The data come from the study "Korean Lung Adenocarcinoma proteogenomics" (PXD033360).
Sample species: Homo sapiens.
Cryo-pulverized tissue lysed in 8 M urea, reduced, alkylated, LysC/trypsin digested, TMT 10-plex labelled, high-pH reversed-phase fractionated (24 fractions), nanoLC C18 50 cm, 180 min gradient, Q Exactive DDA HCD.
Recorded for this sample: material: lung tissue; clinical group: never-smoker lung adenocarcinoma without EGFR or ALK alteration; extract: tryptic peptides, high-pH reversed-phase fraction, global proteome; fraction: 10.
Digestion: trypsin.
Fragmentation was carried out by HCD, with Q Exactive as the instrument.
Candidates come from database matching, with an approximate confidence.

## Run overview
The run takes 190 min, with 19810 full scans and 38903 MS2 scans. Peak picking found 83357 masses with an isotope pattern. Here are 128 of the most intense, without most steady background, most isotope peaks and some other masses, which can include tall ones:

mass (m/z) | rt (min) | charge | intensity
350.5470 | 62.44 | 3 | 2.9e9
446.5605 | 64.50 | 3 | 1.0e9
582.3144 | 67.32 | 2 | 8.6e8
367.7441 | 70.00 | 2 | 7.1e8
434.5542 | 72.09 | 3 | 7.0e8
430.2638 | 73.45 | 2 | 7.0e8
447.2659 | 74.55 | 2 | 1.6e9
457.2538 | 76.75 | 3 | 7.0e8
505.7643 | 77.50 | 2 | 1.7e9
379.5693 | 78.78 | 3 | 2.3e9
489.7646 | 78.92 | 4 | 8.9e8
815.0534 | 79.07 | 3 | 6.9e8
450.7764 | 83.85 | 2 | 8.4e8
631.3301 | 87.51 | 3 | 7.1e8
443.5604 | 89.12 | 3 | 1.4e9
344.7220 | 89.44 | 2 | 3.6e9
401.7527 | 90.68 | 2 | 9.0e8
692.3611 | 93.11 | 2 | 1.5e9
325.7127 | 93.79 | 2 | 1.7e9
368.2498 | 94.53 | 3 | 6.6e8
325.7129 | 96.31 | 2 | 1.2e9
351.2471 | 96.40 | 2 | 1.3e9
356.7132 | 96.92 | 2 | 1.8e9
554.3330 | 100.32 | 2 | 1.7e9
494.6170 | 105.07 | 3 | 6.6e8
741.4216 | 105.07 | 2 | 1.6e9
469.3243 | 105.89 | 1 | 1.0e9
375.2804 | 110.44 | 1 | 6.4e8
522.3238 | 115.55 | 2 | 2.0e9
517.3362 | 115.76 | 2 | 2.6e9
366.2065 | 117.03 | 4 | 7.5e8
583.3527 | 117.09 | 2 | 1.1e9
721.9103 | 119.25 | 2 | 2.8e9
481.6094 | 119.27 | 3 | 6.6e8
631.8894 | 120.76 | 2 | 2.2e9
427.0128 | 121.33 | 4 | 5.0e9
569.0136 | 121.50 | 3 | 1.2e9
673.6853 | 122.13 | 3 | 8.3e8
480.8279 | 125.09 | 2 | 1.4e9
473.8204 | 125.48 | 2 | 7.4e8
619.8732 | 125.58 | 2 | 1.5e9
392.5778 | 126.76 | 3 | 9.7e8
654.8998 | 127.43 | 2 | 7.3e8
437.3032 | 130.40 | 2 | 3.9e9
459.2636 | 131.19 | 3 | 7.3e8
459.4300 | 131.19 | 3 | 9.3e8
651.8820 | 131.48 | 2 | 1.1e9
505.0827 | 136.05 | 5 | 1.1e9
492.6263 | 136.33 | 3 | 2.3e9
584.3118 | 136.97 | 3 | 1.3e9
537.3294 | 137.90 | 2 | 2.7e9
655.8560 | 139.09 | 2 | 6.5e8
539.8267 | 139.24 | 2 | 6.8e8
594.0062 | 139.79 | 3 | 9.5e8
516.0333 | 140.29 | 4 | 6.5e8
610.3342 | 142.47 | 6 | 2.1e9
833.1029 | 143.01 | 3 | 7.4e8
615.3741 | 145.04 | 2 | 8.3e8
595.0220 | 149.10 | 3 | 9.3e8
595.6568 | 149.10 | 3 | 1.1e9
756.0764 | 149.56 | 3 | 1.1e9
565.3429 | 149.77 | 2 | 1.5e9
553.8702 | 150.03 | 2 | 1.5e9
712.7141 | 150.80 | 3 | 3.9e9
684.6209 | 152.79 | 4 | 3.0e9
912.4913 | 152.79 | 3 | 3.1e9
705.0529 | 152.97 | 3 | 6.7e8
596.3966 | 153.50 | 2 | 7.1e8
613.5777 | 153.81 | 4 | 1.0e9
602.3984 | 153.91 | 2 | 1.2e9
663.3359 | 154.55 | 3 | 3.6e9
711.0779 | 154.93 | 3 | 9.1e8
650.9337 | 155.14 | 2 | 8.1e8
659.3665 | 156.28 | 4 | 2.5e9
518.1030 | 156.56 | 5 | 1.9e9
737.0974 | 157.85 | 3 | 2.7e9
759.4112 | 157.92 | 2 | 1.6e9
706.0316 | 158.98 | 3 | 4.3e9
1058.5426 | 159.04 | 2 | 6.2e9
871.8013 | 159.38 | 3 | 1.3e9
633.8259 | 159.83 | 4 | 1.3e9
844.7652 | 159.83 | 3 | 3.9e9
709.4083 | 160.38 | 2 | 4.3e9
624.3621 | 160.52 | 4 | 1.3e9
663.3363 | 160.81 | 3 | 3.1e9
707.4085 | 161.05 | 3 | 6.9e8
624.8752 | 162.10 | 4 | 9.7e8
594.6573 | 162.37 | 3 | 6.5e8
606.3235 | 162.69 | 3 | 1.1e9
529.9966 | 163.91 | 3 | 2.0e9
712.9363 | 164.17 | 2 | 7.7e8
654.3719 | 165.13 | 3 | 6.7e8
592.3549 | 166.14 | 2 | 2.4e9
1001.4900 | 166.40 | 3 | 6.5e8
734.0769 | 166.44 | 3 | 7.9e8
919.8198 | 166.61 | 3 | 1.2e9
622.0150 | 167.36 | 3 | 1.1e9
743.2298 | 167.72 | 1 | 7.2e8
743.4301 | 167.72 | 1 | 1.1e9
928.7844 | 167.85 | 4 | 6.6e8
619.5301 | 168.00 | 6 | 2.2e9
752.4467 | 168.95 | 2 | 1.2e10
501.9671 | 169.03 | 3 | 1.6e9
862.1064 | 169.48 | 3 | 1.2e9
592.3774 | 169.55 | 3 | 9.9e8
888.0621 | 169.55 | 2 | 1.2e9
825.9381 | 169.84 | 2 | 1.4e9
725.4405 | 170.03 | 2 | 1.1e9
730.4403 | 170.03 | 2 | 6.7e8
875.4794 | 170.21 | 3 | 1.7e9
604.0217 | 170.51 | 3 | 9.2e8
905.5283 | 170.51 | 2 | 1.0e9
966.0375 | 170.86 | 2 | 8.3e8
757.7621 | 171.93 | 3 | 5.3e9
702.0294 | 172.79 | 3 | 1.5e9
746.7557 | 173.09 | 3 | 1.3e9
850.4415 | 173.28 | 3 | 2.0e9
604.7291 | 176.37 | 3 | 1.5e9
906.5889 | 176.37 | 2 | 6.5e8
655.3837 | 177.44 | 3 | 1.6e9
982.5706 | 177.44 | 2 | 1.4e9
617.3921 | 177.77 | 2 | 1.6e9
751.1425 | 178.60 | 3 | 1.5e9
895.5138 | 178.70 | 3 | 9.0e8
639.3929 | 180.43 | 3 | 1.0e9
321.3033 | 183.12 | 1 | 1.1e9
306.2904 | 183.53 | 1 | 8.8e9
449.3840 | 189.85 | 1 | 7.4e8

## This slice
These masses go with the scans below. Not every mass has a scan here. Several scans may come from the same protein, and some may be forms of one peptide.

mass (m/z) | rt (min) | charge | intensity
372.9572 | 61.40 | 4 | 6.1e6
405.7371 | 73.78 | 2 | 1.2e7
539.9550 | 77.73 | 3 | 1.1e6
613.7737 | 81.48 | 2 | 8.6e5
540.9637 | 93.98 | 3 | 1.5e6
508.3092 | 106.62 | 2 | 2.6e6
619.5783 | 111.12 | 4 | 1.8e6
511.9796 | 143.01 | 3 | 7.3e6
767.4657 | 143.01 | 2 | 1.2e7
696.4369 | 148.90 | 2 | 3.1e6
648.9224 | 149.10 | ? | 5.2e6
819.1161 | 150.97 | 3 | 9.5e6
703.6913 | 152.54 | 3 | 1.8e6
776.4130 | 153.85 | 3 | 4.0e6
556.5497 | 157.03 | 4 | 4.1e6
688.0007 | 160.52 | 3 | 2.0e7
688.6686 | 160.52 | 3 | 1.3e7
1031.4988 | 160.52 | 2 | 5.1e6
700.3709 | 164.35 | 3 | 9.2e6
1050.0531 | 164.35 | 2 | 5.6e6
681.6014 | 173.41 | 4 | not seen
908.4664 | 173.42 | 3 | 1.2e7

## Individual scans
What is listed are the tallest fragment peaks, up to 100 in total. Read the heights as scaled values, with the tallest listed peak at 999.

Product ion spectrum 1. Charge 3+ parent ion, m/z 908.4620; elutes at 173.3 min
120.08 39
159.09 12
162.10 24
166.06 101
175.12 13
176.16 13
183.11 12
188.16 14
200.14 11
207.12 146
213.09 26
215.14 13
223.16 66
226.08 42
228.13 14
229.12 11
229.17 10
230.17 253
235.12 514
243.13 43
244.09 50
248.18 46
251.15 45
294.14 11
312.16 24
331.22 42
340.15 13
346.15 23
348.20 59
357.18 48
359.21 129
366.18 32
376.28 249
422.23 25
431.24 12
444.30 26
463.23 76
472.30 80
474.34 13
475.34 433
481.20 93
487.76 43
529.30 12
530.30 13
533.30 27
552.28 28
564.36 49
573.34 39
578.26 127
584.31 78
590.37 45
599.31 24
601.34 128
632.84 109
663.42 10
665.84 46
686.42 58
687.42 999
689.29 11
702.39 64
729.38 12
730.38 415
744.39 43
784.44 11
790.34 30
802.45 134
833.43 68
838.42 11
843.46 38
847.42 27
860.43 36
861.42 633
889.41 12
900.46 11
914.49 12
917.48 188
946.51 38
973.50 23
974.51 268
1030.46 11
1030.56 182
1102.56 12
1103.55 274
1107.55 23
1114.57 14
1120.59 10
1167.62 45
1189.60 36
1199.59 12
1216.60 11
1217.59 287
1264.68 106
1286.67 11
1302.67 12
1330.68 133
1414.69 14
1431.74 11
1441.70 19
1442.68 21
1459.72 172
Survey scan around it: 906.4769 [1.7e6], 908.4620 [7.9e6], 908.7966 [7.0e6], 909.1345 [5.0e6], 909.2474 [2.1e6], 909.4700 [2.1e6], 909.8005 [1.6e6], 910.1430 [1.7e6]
Peak annotations: y1 +K(+229.16) = 376.28 | y2 +V = 475.34 | y3 +D = 590.37 | y4 +P = 687.42 | y5 +D = 802.45 | y6 +D = 917.48 | y7 +I = 1030.56 | y8 +H = 1167.62 | y8++ = 584.31 | y9 +P = 1264.68 | y9++ = 632.84 | b1 +(+229.16)-E = 359.21 | b2 +L = 472.30 | b3 +E = 601.34 | b4 +E = 730.38 | b5 +M = 861.42 | b6 +I = 974.51 | b7 +E = 1103.55 | b8 +N = 1217.59 | b9 +L = 1330.68 | b10 +E = 1459.72 | b12++ +PH = 847.42 | y5-H2O = 784.44 | y6-NH3 = 900.46 | b8-H2O = 1199.59 | b10-H2O = 1441.70 | b10-NH3 = 1442.68 | b12-H2O++ = 838.42 | a1 = 331.22 | a2 = 444.30 | a3 = 573.34 | a4 = 702.39 | a5 = 833.43 | a6 = 946.51 | a8 = 1189.60 | a9 = 1302.67 | int NL-CO = 200.14 | int PH-CO = 207.12 | int DP = 213.09 | int LE-CO = 215.14 | int HI-CO = 223.16 | int EN-H2O = 226.08 | int NL = 228.13 | int ID = 229.12 | int PH = 235.12 | int LE = 243.13 | int EN = 244.09 | int HI = 251.15 | int PDV = 312.16 | int PHI = 348.20 | int IEN = 357.18 | int HID = 366.18 | int PHID = 463.23 | int HIDD = 481.20 | int PHIDD = 578.26 | tag ion = 230.17
Suggested sequence: (+229.16)-ELEEMIENLEPHIDDPDVK(+229.16) [0.99]

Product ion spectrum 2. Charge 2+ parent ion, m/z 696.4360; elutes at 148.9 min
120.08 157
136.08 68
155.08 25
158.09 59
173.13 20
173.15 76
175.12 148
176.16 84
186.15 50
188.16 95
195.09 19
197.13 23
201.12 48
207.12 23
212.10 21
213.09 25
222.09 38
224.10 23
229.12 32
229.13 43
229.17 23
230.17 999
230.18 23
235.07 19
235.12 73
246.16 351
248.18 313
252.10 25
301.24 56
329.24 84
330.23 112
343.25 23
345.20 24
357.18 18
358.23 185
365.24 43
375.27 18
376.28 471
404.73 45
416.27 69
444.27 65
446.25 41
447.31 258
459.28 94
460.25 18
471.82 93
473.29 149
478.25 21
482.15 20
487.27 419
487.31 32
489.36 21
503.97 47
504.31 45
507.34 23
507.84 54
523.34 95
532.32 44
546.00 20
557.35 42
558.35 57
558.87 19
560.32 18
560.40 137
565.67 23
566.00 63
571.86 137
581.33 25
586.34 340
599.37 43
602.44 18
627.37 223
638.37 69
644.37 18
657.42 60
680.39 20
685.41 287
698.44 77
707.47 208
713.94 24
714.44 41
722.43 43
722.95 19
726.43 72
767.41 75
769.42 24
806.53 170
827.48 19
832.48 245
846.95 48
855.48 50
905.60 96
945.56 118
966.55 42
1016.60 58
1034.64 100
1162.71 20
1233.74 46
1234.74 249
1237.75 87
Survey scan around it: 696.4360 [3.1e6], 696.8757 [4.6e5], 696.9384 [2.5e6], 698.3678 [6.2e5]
Peak annotations: y1 +K(+229.16) = 376.28 | y2 +A = 447.31 | y3 +L = 560.40 | y4 +F = 707.47 | y5 +V = 806.53 | y6 +V = 905.60 | y7 +E = 1034.64 | b1 +(+229.16)-Q = 358.23 | b2 +E = 487.27 | b3 +V = 586.34 | b4 +V = 685.41 | b5 +F = 832.48 | b6 +L = 945.56 | b7 +A = 1016.60 | a1 = 330.23 | a2 = 459.28 | a3 = 558.35 | a4 = 657.42 | immonium F = 120.08 | tag ion = 230.17
Suggested sequence: (+229.16)-QEVVFLAK(+229.16) [0.99]

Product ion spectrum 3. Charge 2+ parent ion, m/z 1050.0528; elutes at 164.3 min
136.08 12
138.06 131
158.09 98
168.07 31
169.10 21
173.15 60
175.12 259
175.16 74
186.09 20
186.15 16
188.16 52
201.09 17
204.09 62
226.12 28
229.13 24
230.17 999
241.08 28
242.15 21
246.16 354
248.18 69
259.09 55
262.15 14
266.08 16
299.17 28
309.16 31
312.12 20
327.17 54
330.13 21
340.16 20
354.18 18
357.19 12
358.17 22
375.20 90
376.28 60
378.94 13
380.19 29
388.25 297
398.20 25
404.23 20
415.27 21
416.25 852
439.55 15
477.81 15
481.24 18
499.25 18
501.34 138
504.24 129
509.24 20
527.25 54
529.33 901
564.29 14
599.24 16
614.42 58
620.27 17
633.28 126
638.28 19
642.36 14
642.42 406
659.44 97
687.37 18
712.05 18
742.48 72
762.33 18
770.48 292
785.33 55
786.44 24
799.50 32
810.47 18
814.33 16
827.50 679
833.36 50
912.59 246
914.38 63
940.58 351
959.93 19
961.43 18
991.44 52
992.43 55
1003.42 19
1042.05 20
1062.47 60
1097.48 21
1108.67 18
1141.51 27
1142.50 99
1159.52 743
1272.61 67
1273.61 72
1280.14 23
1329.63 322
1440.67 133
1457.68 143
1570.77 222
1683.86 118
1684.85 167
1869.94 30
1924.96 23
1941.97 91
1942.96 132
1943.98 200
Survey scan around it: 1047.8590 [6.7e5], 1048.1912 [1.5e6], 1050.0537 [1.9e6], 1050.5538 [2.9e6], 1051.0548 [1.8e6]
Peak annotations: y1 +R = 175.12 | y2 +A = 246.16 | y3 +E = 375.20 | y4 +E = 504.24 | y5 +E = 633.28 | y6 +E = 762.33 | y7 +A = 833.36 | y9 +GT = 991.44 | y10 +A = 1062.47 | y11 +P = 1159.52 | y12 +I = 1272.61 | y13 +G = 1329.63 | y14 +Q = 1457.68 | y15 +L = 1570.77 | y16 +L = 1683.86 | b1 +(+229.16)-W = 416.25 | b2 +L = 529.33 | b3 +L = 642.42 | b4 +Q = 770.48 | b5 +G = 827.50 | b6 +I = 940.58 | b8 +PA = 1108.67 | y1-NH3 = 158.09 | y2-NH3 = 229.13 | y3-H2O = 357.19 | y3-NH3 = 358.17 | y11-H2O = 1141.51 | y11-NH3 = 1142.50 | y14-NH3 = 1440.67 | b5-NH3 = 810.47 | a1 = 388.25 | a2 = 501.34 | a3 = 614.42 | a4 = 742.48 | a5 = 799.50 | a6 = 912.59 | int PA = 169.10 | int QG = 186.09 | int AE = 201.09 | int PAG = 226.12 | int EE-H2O = 241.08 | int LQ = 242.15 | int EE = 259.09 | int LQG = 299.17 | int AEE-H2O = 312.12 | int PAGT = 327.17 | int AEE = 330.13 | int PAGTA = 398.20 | int PAGTAE = 527.25 | tag ion = 230.17 | y9 M+1 = 992.43 | y12 M+1 = 1273.61 | y16 M+1 = 1684.85
Suggested sequence: (+229.16)-WLLQGIPAGTAEEEEAR [0.99]

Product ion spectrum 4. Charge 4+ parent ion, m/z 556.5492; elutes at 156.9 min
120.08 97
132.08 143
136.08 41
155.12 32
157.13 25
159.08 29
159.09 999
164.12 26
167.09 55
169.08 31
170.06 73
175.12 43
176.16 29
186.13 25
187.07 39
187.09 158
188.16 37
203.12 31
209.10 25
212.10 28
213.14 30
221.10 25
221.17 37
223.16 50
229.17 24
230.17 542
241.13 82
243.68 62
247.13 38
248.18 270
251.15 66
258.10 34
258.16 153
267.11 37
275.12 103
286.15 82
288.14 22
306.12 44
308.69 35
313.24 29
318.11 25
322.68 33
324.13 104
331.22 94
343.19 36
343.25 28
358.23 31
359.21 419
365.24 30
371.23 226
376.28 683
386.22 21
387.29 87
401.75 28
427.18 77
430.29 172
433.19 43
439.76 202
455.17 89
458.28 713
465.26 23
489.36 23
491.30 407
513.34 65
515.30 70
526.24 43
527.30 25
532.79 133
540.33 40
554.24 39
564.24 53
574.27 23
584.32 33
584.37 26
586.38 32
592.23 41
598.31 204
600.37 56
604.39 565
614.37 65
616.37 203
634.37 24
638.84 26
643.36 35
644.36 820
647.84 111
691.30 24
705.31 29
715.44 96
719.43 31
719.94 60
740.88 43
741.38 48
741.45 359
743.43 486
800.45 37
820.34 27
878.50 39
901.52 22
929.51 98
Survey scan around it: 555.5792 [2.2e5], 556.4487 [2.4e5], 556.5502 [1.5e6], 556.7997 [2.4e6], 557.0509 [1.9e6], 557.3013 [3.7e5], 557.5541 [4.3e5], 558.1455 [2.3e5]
Peak annotations: y1 +K(+229.16) = 376.28 | y2 +D = 491.30 | y3 +L = 604.39 | y4 +H = 741.45 | y4++ = 371.23 | y5 +H = 878.50 | y5++ = 439.76 | y7++ +GE = 532.79 | y8++ +M = 598.31 | y9++ +V = 647.84 | y10++ +W = 740.88 | b1 +(+229.16)-E = 359.21 | b2 +V = 458.28 | b3 +W = 644.36 | b4 +V = 743.43 | b5 +W = 929.51 | y3-H2O = 586.38 | y9-H2O++ = 638.84 | a1 = 331.22 | a2 = 430.29 | a3 = 616.37 | a4 = 715.44 | a5 = 901.52 | int GE-CO = 159.08 | int GE = 187.07 | int HL-CO = 223.16 | int HH-CO = 247.13 | int HL = 251.15 | int VW-CO = 258.16 | int EH = 267.11 | int HH = 275.12 | int VW = 286.15 | int VMG = 288.14 | int GEH-H2O = 306.12 | int MGE = 318.11 | int GEH = 324.13 | int MGEH = 455.17 | immonium W = 159.09 | tag ion = 230.17 | y10++ M+1 = 741.38
Suggested sequence: (+229.16)-EVWVWVMGEHHLDK(+229.16) [0.99]

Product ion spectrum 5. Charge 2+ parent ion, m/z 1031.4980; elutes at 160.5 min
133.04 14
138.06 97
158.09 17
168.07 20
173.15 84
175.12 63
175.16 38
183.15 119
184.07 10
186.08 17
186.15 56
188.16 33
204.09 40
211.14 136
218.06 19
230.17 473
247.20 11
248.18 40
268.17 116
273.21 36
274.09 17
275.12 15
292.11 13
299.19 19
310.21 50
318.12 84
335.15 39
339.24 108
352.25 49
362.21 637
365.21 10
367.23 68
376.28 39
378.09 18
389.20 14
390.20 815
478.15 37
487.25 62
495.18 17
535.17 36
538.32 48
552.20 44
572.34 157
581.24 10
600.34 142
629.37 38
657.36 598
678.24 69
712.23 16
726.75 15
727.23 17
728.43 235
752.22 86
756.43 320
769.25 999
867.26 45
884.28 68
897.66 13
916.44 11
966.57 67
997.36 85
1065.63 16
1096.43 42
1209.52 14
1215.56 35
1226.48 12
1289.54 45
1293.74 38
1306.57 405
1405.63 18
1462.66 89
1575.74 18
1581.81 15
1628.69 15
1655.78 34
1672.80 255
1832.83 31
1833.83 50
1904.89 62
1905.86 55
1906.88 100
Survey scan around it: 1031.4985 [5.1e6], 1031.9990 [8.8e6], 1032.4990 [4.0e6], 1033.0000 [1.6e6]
Peak annotations: y1 +R = 175.12 | y2 +C(+57.02) = 335.15 | y3 +C(+57.02) = 495.18 | y4 +G = 552.20 | y5 +C(+57.02) = 712.23 | y6 +G = 769.25 | y7 +D = 884.28 | y8 +L = 997.36 | y9 +V = 1096.43 | y10 +L = 1209.52 | y11 +P = 1306.57 | y12 +V = 1405.63 | y13 +G = 1462.66 | y14 +L = 1575.74 | y15 +P = 1672.80 | b1 +(+229.16)-C(+57.02) = 390.20 | b2 +P = 487.25 | b3 +L = 600.34 | b4 +G = 657.36 | b5 +V = 756.43 | b7 +PL = 966.57 | b8 +V = 1065.63 | b10 +LD = 1293.74 | y1-NH3 = 158.09 | y2-NH3 = 318.12 | y3-NH3 = 478.15 | y4-NH3 = 535.17 | y6-NH3 = 752.22 | y7-NH3 = 867.26 | y11-NH3 = 1289.54 | y15-NH3 = 1655.78 | a1 = 362.21 | a3 = 572.34 | a4 = 629.37 | a5 = 728.43 | int PL-CO = 183.15 | int PL = 211.14 | int GC(+57.02) = 218.06 | int PLG = 268.17 | int VPL = 310.21 | int PLGV = 367.23 | int C(+57.02)GC(+57.02) = 378.09 | int PLVLD = 538.32 | immonium C(cam) = 133.04 | tag ion = 230.17
Suggested sequence: (+229.16)-C(+57.02)PLGVPLVLDGC(+57.02)GC(+57.02)C(+57.02)R [0.99]

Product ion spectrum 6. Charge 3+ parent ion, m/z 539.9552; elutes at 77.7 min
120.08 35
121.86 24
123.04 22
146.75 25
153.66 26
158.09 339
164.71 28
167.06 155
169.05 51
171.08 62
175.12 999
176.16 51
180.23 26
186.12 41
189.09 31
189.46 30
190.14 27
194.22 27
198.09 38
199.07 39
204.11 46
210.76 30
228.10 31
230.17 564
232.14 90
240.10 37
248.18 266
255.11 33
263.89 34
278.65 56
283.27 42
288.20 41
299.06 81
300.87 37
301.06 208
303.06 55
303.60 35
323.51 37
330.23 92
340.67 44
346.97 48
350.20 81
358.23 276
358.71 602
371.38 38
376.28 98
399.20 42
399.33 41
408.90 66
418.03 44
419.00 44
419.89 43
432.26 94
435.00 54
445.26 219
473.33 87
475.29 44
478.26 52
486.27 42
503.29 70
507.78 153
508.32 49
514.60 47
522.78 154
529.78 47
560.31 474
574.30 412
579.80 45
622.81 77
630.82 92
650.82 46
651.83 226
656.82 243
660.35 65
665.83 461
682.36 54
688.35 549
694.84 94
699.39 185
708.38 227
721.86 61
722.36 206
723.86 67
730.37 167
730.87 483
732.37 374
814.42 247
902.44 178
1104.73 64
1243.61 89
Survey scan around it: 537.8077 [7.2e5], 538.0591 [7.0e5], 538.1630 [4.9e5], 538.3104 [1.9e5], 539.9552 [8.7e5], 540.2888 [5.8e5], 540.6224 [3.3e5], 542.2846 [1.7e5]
Peak annotations: y1 +R = 175.12 | y2 +I = 288.20 | y4 +GS = 432.26 | y5 +A = 503.29 | y6 +G = 560.31 | y7++ +R = 358.71 | y10++ +NVD = 522.78 | y12++ +SE = 630.82 | b1 +(+229.16)-Q = 358.23 | b2 +S = 445.26 | b3 +E = 574.30 | b4 +N = 688.35 | b6 +VD = 902.44 | b7++ +R = 529.78 | b11++ = 665.83 | y1-NH3 = 158.09 | y5-NH3 = 486.27 | y7-NH3 = 699.39 | y7-NH3++ = 350.20 | y8-NH3 = 814.42 | b11-H2O++ = 656.82 | a1 = 330.23 | a4 = 660.35 | tag ion = 230.17
Suggested sequence: (+229.16)-QSENVDRGAGSIR [0.99]

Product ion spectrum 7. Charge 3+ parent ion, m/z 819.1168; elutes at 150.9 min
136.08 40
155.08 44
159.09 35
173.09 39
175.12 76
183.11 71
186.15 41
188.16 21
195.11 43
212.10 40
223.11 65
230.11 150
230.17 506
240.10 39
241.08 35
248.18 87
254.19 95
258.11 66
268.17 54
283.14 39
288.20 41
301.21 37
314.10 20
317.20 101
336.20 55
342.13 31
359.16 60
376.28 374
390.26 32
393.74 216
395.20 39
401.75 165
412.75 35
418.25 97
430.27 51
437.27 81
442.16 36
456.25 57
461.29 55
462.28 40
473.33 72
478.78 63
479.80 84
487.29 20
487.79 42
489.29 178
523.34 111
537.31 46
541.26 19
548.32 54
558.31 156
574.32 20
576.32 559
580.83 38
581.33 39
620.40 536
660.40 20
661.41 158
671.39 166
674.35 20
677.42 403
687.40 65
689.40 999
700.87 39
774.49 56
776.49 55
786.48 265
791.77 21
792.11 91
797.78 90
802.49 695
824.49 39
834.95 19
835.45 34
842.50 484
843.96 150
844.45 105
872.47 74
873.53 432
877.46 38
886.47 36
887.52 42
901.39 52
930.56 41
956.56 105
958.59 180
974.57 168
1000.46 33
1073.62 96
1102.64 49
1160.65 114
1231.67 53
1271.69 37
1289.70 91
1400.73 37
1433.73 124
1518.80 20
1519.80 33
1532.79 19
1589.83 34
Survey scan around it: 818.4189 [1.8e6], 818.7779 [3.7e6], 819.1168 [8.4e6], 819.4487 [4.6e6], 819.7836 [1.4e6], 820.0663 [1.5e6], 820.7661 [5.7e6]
Peak annotations: y1 +K(+229.16) = 376.28 | y2 +F = 523.34 | y3 +P = 620.40 | y4 +G = 677.42 | y5 +V = 776.49 | b1 +(+229.16)-S = 317.20 | b2 +T = 418.25 | b3 +A = 489.29 | b4 +S = 576.32 | b5 +L = 689.40 | b6 +L = 802.49 | b7 +A = 873.53 | b8 +T = 974.57 | b9 +Q = 1102.64 | b10 +E = 1231.67 | b12 +SD = 1433.73 | y7-CH4SO = 958.59 | y8-CH4SO = 1073.62 | y9-CH4SO = 1160.65 | y10-CH4SO = 1289.70 | y12-CH4SO = 1518.80 | y13-CH4SO = 1589.83 | b4-H2O = 558.31 | b5-H2O = 671.39 | b8-H2O = 956.56 | a2 = 390.26 | a3 = 461.29 | a4 = 548.32 | a5 = 661.41 | a6 = 774.49 | precursor-CH4SO+++ = 797.78 | int GP = 155.08 | int TA = 173.09 | int TQ-H2O = 212.10 | int TQ = 230.11 | int QE-H2O = 240.10 | int QE = 258.11 | int TQE = 359.16 | tag ion = 230.17 | y12-CH4SO M+1 = 1519.80
Suggested sequence: (+229.16)-STASLLATQESDVM(+15.99)VGPFK(+229.16) [0.90]

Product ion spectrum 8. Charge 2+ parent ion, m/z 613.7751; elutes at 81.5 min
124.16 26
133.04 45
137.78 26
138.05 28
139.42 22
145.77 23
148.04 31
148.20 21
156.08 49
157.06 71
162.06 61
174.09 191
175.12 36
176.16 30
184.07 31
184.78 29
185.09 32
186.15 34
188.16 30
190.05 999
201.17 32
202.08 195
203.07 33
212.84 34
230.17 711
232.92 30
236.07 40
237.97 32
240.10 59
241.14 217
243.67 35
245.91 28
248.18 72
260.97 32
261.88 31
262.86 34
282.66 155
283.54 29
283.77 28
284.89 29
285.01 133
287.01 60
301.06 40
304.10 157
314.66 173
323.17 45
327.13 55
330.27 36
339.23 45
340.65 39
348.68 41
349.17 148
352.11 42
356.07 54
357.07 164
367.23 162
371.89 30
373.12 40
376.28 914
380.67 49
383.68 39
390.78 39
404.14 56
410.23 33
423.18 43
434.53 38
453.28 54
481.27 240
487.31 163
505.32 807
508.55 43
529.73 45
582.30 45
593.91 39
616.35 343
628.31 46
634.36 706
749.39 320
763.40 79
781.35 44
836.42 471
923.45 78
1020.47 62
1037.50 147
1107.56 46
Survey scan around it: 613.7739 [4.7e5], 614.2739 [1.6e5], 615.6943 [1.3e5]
Peak annotations: y1 +K(+229.16) = 376.28 | y2 +E = 505.32 | y3 +E = 634.36 | y4 +D = 749.39 | y5 +S = 836.42 | y6 +S = 923.45 | y7 +N = 1037.50 | b1 +(+42.01)-M(+15.99) = 190.05 | b2 +N = 304.10 | y2-H2O = 487.31 | y3-H2O = 616.35 | y7-NH3 = 1020.47 | b2-CH4SO = 240.10 | b3-CH4SO = 327.13 | b3-H2O = 373.12 | a1 = 162.06 | int NS-CO = 174.09 | int NS-H2O = 184.07 | int NS = 202.08 | int SD = 203.07 | int NSSD = 404.14 | tag ion = 230.17
Suggested sequence: (+42.01)-M(+15.99)NSSDEEK(+229.16) [0.99]

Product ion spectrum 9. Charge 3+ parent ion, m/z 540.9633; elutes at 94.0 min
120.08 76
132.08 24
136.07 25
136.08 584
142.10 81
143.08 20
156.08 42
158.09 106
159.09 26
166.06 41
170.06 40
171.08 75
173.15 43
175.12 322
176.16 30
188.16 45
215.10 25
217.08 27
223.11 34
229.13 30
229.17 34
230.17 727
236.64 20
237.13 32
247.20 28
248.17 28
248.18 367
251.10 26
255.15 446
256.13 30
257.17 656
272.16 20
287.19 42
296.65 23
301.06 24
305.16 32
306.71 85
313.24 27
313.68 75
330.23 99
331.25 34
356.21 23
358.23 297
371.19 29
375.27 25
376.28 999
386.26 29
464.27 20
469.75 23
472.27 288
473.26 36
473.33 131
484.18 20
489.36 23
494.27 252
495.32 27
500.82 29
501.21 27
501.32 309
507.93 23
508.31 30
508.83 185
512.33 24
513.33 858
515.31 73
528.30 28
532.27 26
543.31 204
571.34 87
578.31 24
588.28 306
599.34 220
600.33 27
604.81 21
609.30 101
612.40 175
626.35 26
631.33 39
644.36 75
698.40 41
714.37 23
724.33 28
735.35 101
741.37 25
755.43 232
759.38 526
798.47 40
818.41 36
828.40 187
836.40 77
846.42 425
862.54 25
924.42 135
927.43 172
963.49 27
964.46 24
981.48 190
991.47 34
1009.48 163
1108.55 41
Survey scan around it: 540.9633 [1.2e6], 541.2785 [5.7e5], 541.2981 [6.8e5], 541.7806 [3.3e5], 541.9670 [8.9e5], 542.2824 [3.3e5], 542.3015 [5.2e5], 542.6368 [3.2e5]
Peak annotations: -
Suggested sequence: unassigned
A peptide near this m/z would explain some peaks: (+229.16)-QDDFTAR, 2+, precursor 541.28. Ions: y1 = 175.12 | b2 = 473.26 | y4 = 494.27 | b3 = 588.28 | y5 = 609.30 | y6 = 724.33 | b4 = 735.35 | b5 = 836.40

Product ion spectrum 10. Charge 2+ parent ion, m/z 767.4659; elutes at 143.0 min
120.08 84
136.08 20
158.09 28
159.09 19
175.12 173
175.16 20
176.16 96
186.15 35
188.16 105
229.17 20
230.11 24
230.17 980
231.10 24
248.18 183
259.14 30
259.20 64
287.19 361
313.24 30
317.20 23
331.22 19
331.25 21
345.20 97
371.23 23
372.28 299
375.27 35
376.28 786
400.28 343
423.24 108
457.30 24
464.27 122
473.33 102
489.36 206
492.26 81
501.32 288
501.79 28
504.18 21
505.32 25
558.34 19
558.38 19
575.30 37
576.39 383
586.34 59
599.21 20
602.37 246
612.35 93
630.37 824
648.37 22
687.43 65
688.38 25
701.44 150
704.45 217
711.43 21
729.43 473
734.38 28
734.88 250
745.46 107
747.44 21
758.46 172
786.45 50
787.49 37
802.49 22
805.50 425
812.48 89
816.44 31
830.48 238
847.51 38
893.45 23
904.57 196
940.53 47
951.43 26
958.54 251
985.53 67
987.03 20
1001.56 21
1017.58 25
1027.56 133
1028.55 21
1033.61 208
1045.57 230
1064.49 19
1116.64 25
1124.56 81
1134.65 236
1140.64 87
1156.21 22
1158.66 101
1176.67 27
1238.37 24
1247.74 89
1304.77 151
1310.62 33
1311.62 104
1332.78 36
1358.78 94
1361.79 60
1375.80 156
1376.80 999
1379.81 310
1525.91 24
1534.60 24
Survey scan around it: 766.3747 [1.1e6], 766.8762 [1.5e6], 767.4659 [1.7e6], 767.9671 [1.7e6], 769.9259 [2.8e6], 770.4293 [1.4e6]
Peak annotations: y1 +K(+229.16) = 376.28 | y2 +L = 489.36 | y3 +S = 576.39 | y4 +Q = 704.45 | y5 +T = 805.50 | y6 +V = 904.57 | y7 +E = 1033.61 | y8 +T = 1134.65 | y9 +L = 1247.74 | b1 +(+229.16)-G = 287.19 | b2 +L = 400.28 | b3 +T = 501.32 | b4 +E = 630.37 | b5 +V = 729.43 | b6 +T = 830.48 | b7 +Q = 958.54 | b8 +S = 1045.57 | b9 +L = 1158.66 | y3-H2O = 558.38 | y4-NH3 = 687.43 | y5-H2O = 787.49 | y8-H2O = 1116.64 | b4-H2O = 612.35 | b5-H2O = 711.43 | b6-H2O = 812.48 | b7-H2O = 940.53 | b8-H2O = 1027.56 | b8-NH3 = 1028.55 | b9-H2O = 1140.64 | a1 = 259.20 | a2 = 372.28 | a3 = 473.33 | a4 = 602.37 | a5 = 701.44 | a6 = 802.49 | a8 = 1017.58 | precursor-H2O++ = 758.46 | int TQ = 230.11 | int TE = 231.10 | tag ion = 230.17
Suggested sequence: (+229.16)-GLTEVTQSLK(+229.16) [0.99]

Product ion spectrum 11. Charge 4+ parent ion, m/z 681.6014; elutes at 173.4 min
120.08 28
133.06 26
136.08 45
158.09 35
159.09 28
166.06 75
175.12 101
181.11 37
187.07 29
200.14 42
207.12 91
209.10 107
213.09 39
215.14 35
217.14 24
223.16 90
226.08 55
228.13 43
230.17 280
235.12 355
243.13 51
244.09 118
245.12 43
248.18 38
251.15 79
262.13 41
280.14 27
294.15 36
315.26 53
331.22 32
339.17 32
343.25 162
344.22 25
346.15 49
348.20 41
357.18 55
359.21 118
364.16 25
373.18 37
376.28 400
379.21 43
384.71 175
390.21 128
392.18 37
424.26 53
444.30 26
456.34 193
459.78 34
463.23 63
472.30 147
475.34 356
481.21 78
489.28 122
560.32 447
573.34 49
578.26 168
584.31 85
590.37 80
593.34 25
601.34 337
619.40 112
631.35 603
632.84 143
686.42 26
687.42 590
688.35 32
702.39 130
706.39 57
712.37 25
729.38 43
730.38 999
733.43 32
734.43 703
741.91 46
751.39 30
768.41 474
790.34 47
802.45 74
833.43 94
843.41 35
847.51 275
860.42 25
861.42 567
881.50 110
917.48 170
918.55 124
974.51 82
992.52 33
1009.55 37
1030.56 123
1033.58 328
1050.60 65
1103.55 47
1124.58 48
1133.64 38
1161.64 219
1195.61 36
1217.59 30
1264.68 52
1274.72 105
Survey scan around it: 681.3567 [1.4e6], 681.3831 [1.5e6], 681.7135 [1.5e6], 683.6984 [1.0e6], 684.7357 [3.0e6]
The same neutral mass as scan 1, in a different charge state and at about the same time. Shared peaks include scan 1's y3, y4, y5, y6, y7, y8++, y9 and y9++.
Peak annotations: y1 +K(+229.16) = 376.28 | y2 +V = 475.34 | y3 +D = 590.37 | y4 +P = 687.42 | y4++ = 344.22 | y5 +D = 802.45 | y6 +D = 917.48 | y7 +I = 1030.56 | y8++ +H = 584.31 | y9 +P = 1264.68 | y9++ = 632.84 | b1 +(+229.16)-E = 359.21 | b2 +L = 472.30 | b3 +E = 601.34 | b4 +E = 730.38 | b5 +M = 861.42 | b6 +I = 974.51 | b7 +E = 1103.55 | b8 +N = 1217.59 | y10-H2O++ = 688.35 | b4-H2O = 712.37 | b5-H2O = 843.41 | a1 = 331.22 | a2 = 444.30 | a3 = 573.34 | a4 = 702.39 | a5 = 833.43 | int IEN-H2O = 339.17 | int EPH-H2O = 346.15 | int PHI = 348.20 | int IEN = 357.18 | int EPH = 364.16 | int PHID = 463.23 | int HIDD = 481.21 | int PHIDD = 578.26 | tag ion = 230.17
Suggested sequence: (+229.16)-ELEEMIENLEPHIDDPDVK(+229.16) [0.99]
Probable second peptide in the scan: (+229.16)-LLYDLADQLHAAVGASR, 3+, precursor 681.38. Ions: y1 = 175.12 | y4 = 390.21 | b2 = 456.34 | y5 = 489.28 | y6 = 560.32 | b3 = 619.40 | y7 = 631.35 | b4 = 734.43 | y8 = 768.41 | b5 = 847.51 | y9 = 881.50 | b6 = 918.55 | y10 = 1009.55 | b7 = 1033.58 | y11 = 1124.58 | b8 = 1161.64 | y12 = 1195.61 | b9 = 1274.72

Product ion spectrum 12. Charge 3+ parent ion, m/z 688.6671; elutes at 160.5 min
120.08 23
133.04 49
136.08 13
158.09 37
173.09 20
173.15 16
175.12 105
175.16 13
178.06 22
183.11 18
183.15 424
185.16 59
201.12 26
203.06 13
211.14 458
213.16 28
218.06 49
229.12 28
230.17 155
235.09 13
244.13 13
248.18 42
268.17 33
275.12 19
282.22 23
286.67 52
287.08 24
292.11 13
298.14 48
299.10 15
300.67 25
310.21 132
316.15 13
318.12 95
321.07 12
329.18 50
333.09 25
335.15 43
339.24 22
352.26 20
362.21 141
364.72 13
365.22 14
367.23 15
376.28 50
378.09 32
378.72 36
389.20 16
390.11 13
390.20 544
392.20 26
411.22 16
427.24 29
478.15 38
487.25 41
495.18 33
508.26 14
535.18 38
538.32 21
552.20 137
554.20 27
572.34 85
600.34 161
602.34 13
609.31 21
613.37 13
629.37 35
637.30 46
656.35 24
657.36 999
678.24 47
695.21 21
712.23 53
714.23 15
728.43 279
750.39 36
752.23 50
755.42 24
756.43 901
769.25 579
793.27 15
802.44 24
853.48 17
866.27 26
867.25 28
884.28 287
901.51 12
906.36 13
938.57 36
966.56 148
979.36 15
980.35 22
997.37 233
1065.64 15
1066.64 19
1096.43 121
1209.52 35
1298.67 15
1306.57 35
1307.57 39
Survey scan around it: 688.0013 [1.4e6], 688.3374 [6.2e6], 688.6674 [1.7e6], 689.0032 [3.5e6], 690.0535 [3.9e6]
Peak annotations: y1 +R = 175.12 | y2 +C(+57.02) = 335.15 | y3 +C(+57.02) = 495.18 | y4 +G = 552.20 | y5 +C(+57.02) = 712.23 | y6 +G = 769.25 | y7 +D = 884.28 | y8 +L = 997.37 | y9 +V = 1096.43 | y10 +L = 1209.52 | y11 +P = 1306.57 | b1 +(+229.16)-C(+57.02) = 390.20 | b2 +P = 487.25 | b3 +L = 600.34 | b4 +G = 657.36 | b5 +V = 756.43 | b6 +P = 853.48 | b7 +L = 966.56 | b8 +V = 1065.64 | y1-NH3 = 158.09 | y2-NH3 = 318.12 | y3-NH3 = 478.15 | y4-NH3 = 535.18 | y5-NH3 = 695.21 | y6-NH3 = 752.23 | y7-H2O = 866.27 | y7-NH3 = 867.25 | y8-H2O = 979.36 | a1 = 362.21 | a3 = 572.34 | a4 = 629.37 | a5 = 728.43 | a7 = 938.57 | int PL-CO = 183.15 | int LV-CO = 185.16 | int LD-CO = 201.12 | int PL = 211.14 | int LV = 213.16 | int GC(+57.02) = 218.06 | int LD = 229.12 | int PLG = 268.17 | int VPL = 310.21 | int C(+57.02)C(+57.02) = 321.07 | int DGC(+57.02) = 333.09 | int PLGV = 367.23 | int C(+57.02)GC(+57.02) = 378.09 | int DGC(+57.02)G = 390.11 | int PLVLD = 538.32 | immonium C(cam) = 133.04 | tag ion = 230.17 | b8 M+1 = 1066.64 | y11 M+1 = 1307.57
Suggested sequence: (+229.16)-C(+57.02)PLGVPLVLDGC(+57.02)GC(+57.02)C(+57.02)R isolated at M+2 [0.99]

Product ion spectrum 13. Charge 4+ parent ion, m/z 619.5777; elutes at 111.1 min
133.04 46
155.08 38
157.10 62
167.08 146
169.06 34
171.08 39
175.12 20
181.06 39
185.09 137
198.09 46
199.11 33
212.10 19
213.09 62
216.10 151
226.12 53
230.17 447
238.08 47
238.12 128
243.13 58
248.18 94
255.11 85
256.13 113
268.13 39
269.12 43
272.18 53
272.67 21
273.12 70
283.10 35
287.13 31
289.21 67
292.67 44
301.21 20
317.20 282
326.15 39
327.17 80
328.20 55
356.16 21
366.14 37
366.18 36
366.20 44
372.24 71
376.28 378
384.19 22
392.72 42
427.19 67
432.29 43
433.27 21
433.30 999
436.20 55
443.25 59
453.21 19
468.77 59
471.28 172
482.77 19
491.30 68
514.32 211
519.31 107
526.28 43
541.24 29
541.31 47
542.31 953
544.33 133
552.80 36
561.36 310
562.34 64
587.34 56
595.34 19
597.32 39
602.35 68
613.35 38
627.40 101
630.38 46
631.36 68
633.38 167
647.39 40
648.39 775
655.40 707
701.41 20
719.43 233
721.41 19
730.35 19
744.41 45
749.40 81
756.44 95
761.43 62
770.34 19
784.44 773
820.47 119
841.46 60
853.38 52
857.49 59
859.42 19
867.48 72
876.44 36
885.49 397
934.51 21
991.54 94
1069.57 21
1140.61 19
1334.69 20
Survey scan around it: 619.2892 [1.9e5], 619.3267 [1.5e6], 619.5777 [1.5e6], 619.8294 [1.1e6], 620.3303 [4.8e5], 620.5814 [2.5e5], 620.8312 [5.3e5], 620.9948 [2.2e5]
Peak annotations: y1 +K(+229.16) = 376.28 | y2 +G = 433.30 | y3 +Q = 561.36 | y4 +S = 648.39 | y5 +A = 719.43 | y6 +T = 820.47 | y7 +N = 934.51 | y8 +G = 991.54 | y12 = 1334.69 | b1 +(+229.16)-S = 317.20 | b3 +PG = 471.28 | b4 +A = 542.31 | b5 +L = 655.40 | b6 +E = 784.44 | b7 +T = 885.49 | b9 +PS = 1069.57 | b10 +A = 1140.61 | y3-NH3 = 544.33 | y3-NH3++ = 272.67 | y4-H2O = 630.38 | y4-NH3 = 631.36 | y5-H2O = 701.41 | b7-H2O = 867.48 | a1 = 289.21 | a4 = 514.32 | a5 = 627.40 | a6 = 756.44 | a7 = 857.49 | int PG = 155.08 | int PS-CO = 157.10 | int PS-H2O = 167.08 | int PS = 185.09 | int SQ-H2O = 198.09 | int TP = 199.11 | int SQ = 216.10 | int PGA = 226.12 | int PSA-H2O = 238.12 | int LE = 243.13 | int GSQ-H2O = 255.11 | int PSA = 256.13 | int NTA-H2O = 269.12 | int GSQ = 273.12 | int NTA = 287.13 | int PSAA = 327.17 | int PSAAG = 384.19 | tag ion = 230.17
Suggested sequence: (+229.16)-SPGALETPSAAGSQGNTASQGK(+229.16) isolated at M+1 [0.99]

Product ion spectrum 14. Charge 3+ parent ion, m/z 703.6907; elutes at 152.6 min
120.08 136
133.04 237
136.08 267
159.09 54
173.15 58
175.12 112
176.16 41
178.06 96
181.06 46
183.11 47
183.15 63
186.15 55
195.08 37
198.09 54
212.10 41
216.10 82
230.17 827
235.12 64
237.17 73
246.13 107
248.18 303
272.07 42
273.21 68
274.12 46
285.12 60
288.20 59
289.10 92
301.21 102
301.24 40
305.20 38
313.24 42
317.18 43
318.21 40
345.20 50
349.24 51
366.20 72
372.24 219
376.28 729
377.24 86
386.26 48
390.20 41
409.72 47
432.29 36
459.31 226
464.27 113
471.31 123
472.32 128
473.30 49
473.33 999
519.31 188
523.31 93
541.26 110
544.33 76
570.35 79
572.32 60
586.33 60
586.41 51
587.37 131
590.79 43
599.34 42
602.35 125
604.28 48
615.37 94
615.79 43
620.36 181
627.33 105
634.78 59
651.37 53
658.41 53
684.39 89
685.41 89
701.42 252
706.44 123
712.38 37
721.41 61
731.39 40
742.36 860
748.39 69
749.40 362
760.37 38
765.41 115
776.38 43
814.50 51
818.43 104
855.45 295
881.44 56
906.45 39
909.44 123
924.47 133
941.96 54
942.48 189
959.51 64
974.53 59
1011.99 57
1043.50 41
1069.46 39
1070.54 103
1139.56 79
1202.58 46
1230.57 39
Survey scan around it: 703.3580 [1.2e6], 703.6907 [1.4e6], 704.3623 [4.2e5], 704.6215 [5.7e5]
Peak annotations: y1 +K(+229.16) = 376.28 | y2 +M(+15.99) = 523.31 | y3 +Q = 651.37 | y4 +N = 765.41 | b1 +(+229.16)-F = 377.24 | b2 +S = 464.27 | b3 +Y = 627.33 | b4 +D = 742.36 | b5 +L = 855.45 | b6 +S = 942.48 | b7 +Q = 1070.54 | b8 +C(+57.02) = 1230.57 | y2-CH4SO = 459.31 | y3-CH4SO = 587.37 | y4-CH4SO = 701.42 | y4-NH3 = 748.39 | y5-CH4SO = 814.50 | y6-CH4SO = 974.53 | b6-H2O = 924.47 | a1 = 349.24 | a3 = 599.34 | a8 = 1202.58 | immonium F = 120.08 | immonium C(cam) = 133.04 | immonium Y = 136.08 | tag ion = 230.17
Suggested sequence: (+229.16)-FSYDLSQC(+57.02)INQM(+15.99)K(+229.16) isolated at M+1 [0.99]

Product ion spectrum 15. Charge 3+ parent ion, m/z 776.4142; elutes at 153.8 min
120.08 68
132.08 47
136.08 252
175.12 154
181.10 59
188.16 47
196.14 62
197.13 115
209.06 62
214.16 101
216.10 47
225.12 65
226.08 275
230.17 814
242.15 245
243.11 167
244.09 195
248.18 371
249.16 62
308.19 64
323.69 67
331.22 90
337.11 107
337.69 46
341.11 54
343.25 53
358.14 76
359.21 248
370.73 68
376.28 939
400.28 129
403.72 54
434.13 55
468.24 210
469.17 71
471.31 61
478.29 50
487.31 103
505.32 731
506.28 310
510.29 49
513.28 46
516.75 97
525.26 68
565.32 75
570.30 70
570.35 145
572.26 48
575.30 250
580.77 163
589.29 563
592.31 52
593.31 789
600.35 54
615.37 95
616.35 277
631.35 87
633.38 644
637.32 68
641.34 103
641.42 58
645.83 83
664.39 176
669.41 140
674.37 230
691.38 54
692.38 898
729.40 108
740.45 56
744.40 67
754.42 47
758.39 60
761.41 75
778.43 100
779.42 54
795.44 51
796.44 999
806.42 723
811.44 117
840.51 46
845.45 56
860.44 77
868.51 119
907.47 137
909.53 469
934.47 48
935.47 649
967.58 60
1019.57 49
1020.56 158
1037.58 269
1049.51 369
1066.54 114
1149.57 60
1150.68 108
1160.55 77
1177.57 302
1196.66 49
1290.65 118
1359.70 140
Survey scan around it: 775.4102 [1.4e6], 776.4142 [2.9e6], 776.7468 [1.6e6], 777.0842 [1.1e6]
Peak annotations: y1 +K(+229.16) = 376.28 | y2 +E = 505.32 | y3 +Q = 633.38 | y4 +Y = 796.44 | y5 +L = 909.53 | y6 +Q = 1037.58 | y7 +L = 1150.68 | y10++ +ENQ = 761.41 | b1 +(+229.16)-E = 359.21 | b2 +F = 506.28 | b3 +S = 593.31 | b4 +V = 692.38 | b5 +N = 806.42 | b6 +E = 935.47 | b7 +N = 1049.51 | b8 +Q = 1177.57 | b9 +L = 1290.65 | y2-H2O = 487.31 | y3-H2O = 615.37 | y3-NH3 = 616.35 | y3-H2O++ = 308.19 | y4-H2O = 778.43 | y4-NH3 = 779.42 | y6-H2O = 1019.57 | y6-NH3 = 1020.56 | y6-H2O++ = 510.29 | y8-NH3++ = 631.35 | b3-H2O = 575.30 | b4-H2O = 674.37 | b8-NH3 = 1160.55 | a1 = 331.22 | a2 = 478.29 | a3 = 565.32 | a4 = 664.39 | a6 = 907.47 | a8 = 1149.57 | int QL-CO = 214.16 | int NE-CO = 216.10 | int NE-H2O = 226.08 | int QL = 242.15 | int NQ = 243.11 | int NE = 244.09 | int NEN = 358.14 | immonium F = 120.08 | immonium Y = 136.08 | tag ion = 230.17
Suggested sequence: (+229.16)-EFSVNENQLQLYQEK(+229.16) [0.99]

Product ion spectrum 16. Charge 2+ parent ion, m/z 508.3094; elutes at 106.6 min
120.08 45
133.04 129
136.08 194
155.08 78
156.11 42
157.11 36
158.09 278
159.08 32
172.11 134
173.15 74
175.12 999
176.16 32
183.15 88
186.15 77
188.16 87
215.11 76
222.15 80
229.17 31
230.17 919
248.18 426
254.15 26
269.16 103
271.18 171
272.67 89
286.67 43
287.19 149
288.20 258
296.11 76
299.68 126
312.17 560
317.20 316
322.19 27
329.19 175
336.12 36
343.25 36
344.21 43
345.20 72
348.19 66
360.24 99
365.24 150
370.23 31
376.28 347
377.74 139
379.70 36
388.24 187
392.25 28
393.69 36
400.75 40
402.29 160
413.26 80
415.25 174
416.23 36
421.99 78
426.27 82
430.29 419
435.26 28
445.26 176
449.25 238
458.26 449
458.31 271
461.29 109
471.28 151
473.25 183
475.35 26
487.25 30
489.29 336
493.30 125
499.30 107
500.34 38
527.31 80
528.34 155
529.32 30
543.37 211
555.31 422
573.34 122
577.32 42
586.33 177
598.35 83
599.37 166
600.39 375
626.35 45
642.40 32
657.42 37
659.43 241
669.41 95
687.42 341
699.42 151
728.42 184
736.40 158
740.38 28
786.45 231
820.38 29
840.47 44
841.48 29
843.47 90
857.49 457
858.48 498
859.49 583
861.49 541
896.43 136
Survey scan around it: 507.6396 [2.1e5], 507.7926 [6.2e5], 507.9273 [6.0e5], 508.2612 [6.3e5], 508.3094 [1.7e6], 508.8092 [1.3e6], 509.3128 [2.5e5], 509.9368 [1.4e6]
Peak annotations: y1 +R = 175.12 | y3 +PG = 329.19 | y4 +S = 416.23 | y5 +G = 473.25 | y6 +I = 586.33 | y7 +L = 699.42 | b1 +(+229.16)-S = 317.20 | b2 +L = 430.29 | b3 +I = 543.37 | b4 +G = 600.39 | b5 +S = 687.42 | y1-H2O = 157.11 | y1-NH3 = 158.09 | y2-NH3 = 215.11 | y3-NH3 = 312.17 | b5-H2O = 669.41 | a2 = 402.29 | a5 = 659.43 | precursor-H2O++ = 499.30 | tag ion = 230.17
Suggested sequence: (+229.16)-SLIGSPGR [0.99]
Probable second peptide in the scan: (+229.16)-GTTHC(+57.02)YDGLLR, 3+, precursor 507.93. Ions: y2 = 288.20 | b2 = 388.24 | y4 = 458.31 | b3 = 489.29 | y5 = 573.34 | b4 = 626.35 | y6 = 736.40 | y7 = 896.43

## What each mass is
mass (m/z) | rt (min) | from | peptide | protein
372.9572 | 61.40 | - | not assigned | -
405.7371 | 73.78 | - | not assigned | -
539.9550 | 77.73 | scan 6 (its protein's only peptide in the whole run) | (+229.16)-QSENVDRGAGSIR | ATP5IF1 (rests on one peptide)
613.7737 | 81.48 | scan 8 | (+42.01)-M(+15.99)NSSDEEK(+229.16) | SHTN1
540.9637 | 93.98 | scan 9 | not assigned | -
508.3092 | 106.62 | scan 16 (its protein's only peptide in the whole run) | (+229.16)-SLIGSPGR | NCOR2 (rests on one peptide)
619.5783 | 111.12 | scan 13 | (+229.16)-SPGALETPSAAGSQGNTASQGK(+229.16) isolated at M+1 | PALM2AKAP2
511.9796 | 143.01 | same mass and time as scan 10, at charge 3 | (+229.16)-GLTEVTQSLK(+229.16) | TAX1BP1
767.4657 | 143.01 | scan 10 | (+229.16)-GLTEVTQSLK(+229.16) | TAX1BP1
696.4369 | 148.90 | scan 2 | (+229.16)-QEVVFLAK(+229.16) | TAX1BP1
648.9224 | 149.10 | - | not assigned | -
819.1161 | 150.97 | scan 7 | (+229.16)-STASLLATQESDVM(+15.99)VGPFK(+229.16) | PALM2AKAP2
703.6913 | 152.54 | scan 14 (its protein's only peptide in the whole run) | (+229.16)-FSYDLSQC(+57.02)INQM(+15.99)K(+229.16) isolated at M+1 | GOLM1 (rests on one peptide)
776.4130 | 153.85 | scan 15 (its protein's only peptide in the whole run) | (+229.16)-EFSVNENQLQLYQEK(+229.16) | PLCG2 (rests on one peptide)
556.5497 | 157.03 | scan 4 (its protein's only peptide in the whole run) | (+229.16)-EVWVWVMGEHHLDK(+229.16) | SH2D4A (rests on one peptide)
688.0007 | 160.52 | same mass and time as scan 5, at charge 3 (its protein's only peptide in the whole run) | (+229.16)-C(+57.02)PLGVPLVLDGC(+57.02)GC(+57.02)C(+57.02)R | CCN5 (rests on one peptide)
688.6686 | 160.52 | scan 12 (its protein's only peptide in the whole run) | (+229.16)-C(+57.02)PLGVPLVLDGC(+57.02)GC(+57.02)C(+57.02)R isolated at M+2 | CCN5 (rests on one peptide)
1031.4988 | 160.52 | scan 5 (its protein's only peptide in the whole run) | (+229.16)-C(+57.02)PLGVPLVLDGC(+57.02)GC(+57.02)C(+57.02)R | CCN5 (rests on one peptide)
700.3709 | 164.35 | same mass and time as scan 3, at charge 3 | (+229.16)-WLLQGIPAGTAEEEEAR | PALM2AKAP2
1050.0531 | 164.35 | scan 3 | (+229.16)-WLLQGIPAGTAEEEEAR | PALM2AKAP2
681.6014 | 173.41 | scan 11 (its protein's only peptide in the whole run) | (+229.16)-ELEEMIENLEPHIDDPDVK(+229.16) | PPP4R1 (rests on one peptide)
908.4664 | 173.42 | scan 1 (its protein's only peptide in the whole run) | (+229.16)-ELEEMIENLEPHIDDPDVK(+229.16) | PPP4R1 (rests on one peptide)

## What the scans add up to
- Scans 2 and 10: 2 peptides of Tax1-binding protein 1 (TAX1BP1, Q86VP1). These scans cover residues 205-214 and 368-375 of its 789 residues.
- Scans 3, 7 and 13: 3 peptides of PALM2-AKAP2 fusion protein (PALM2AKAP2, Q9Y2D5). These scans cover residues 50-66, 624-645 and 923-941 of its 1103 residues.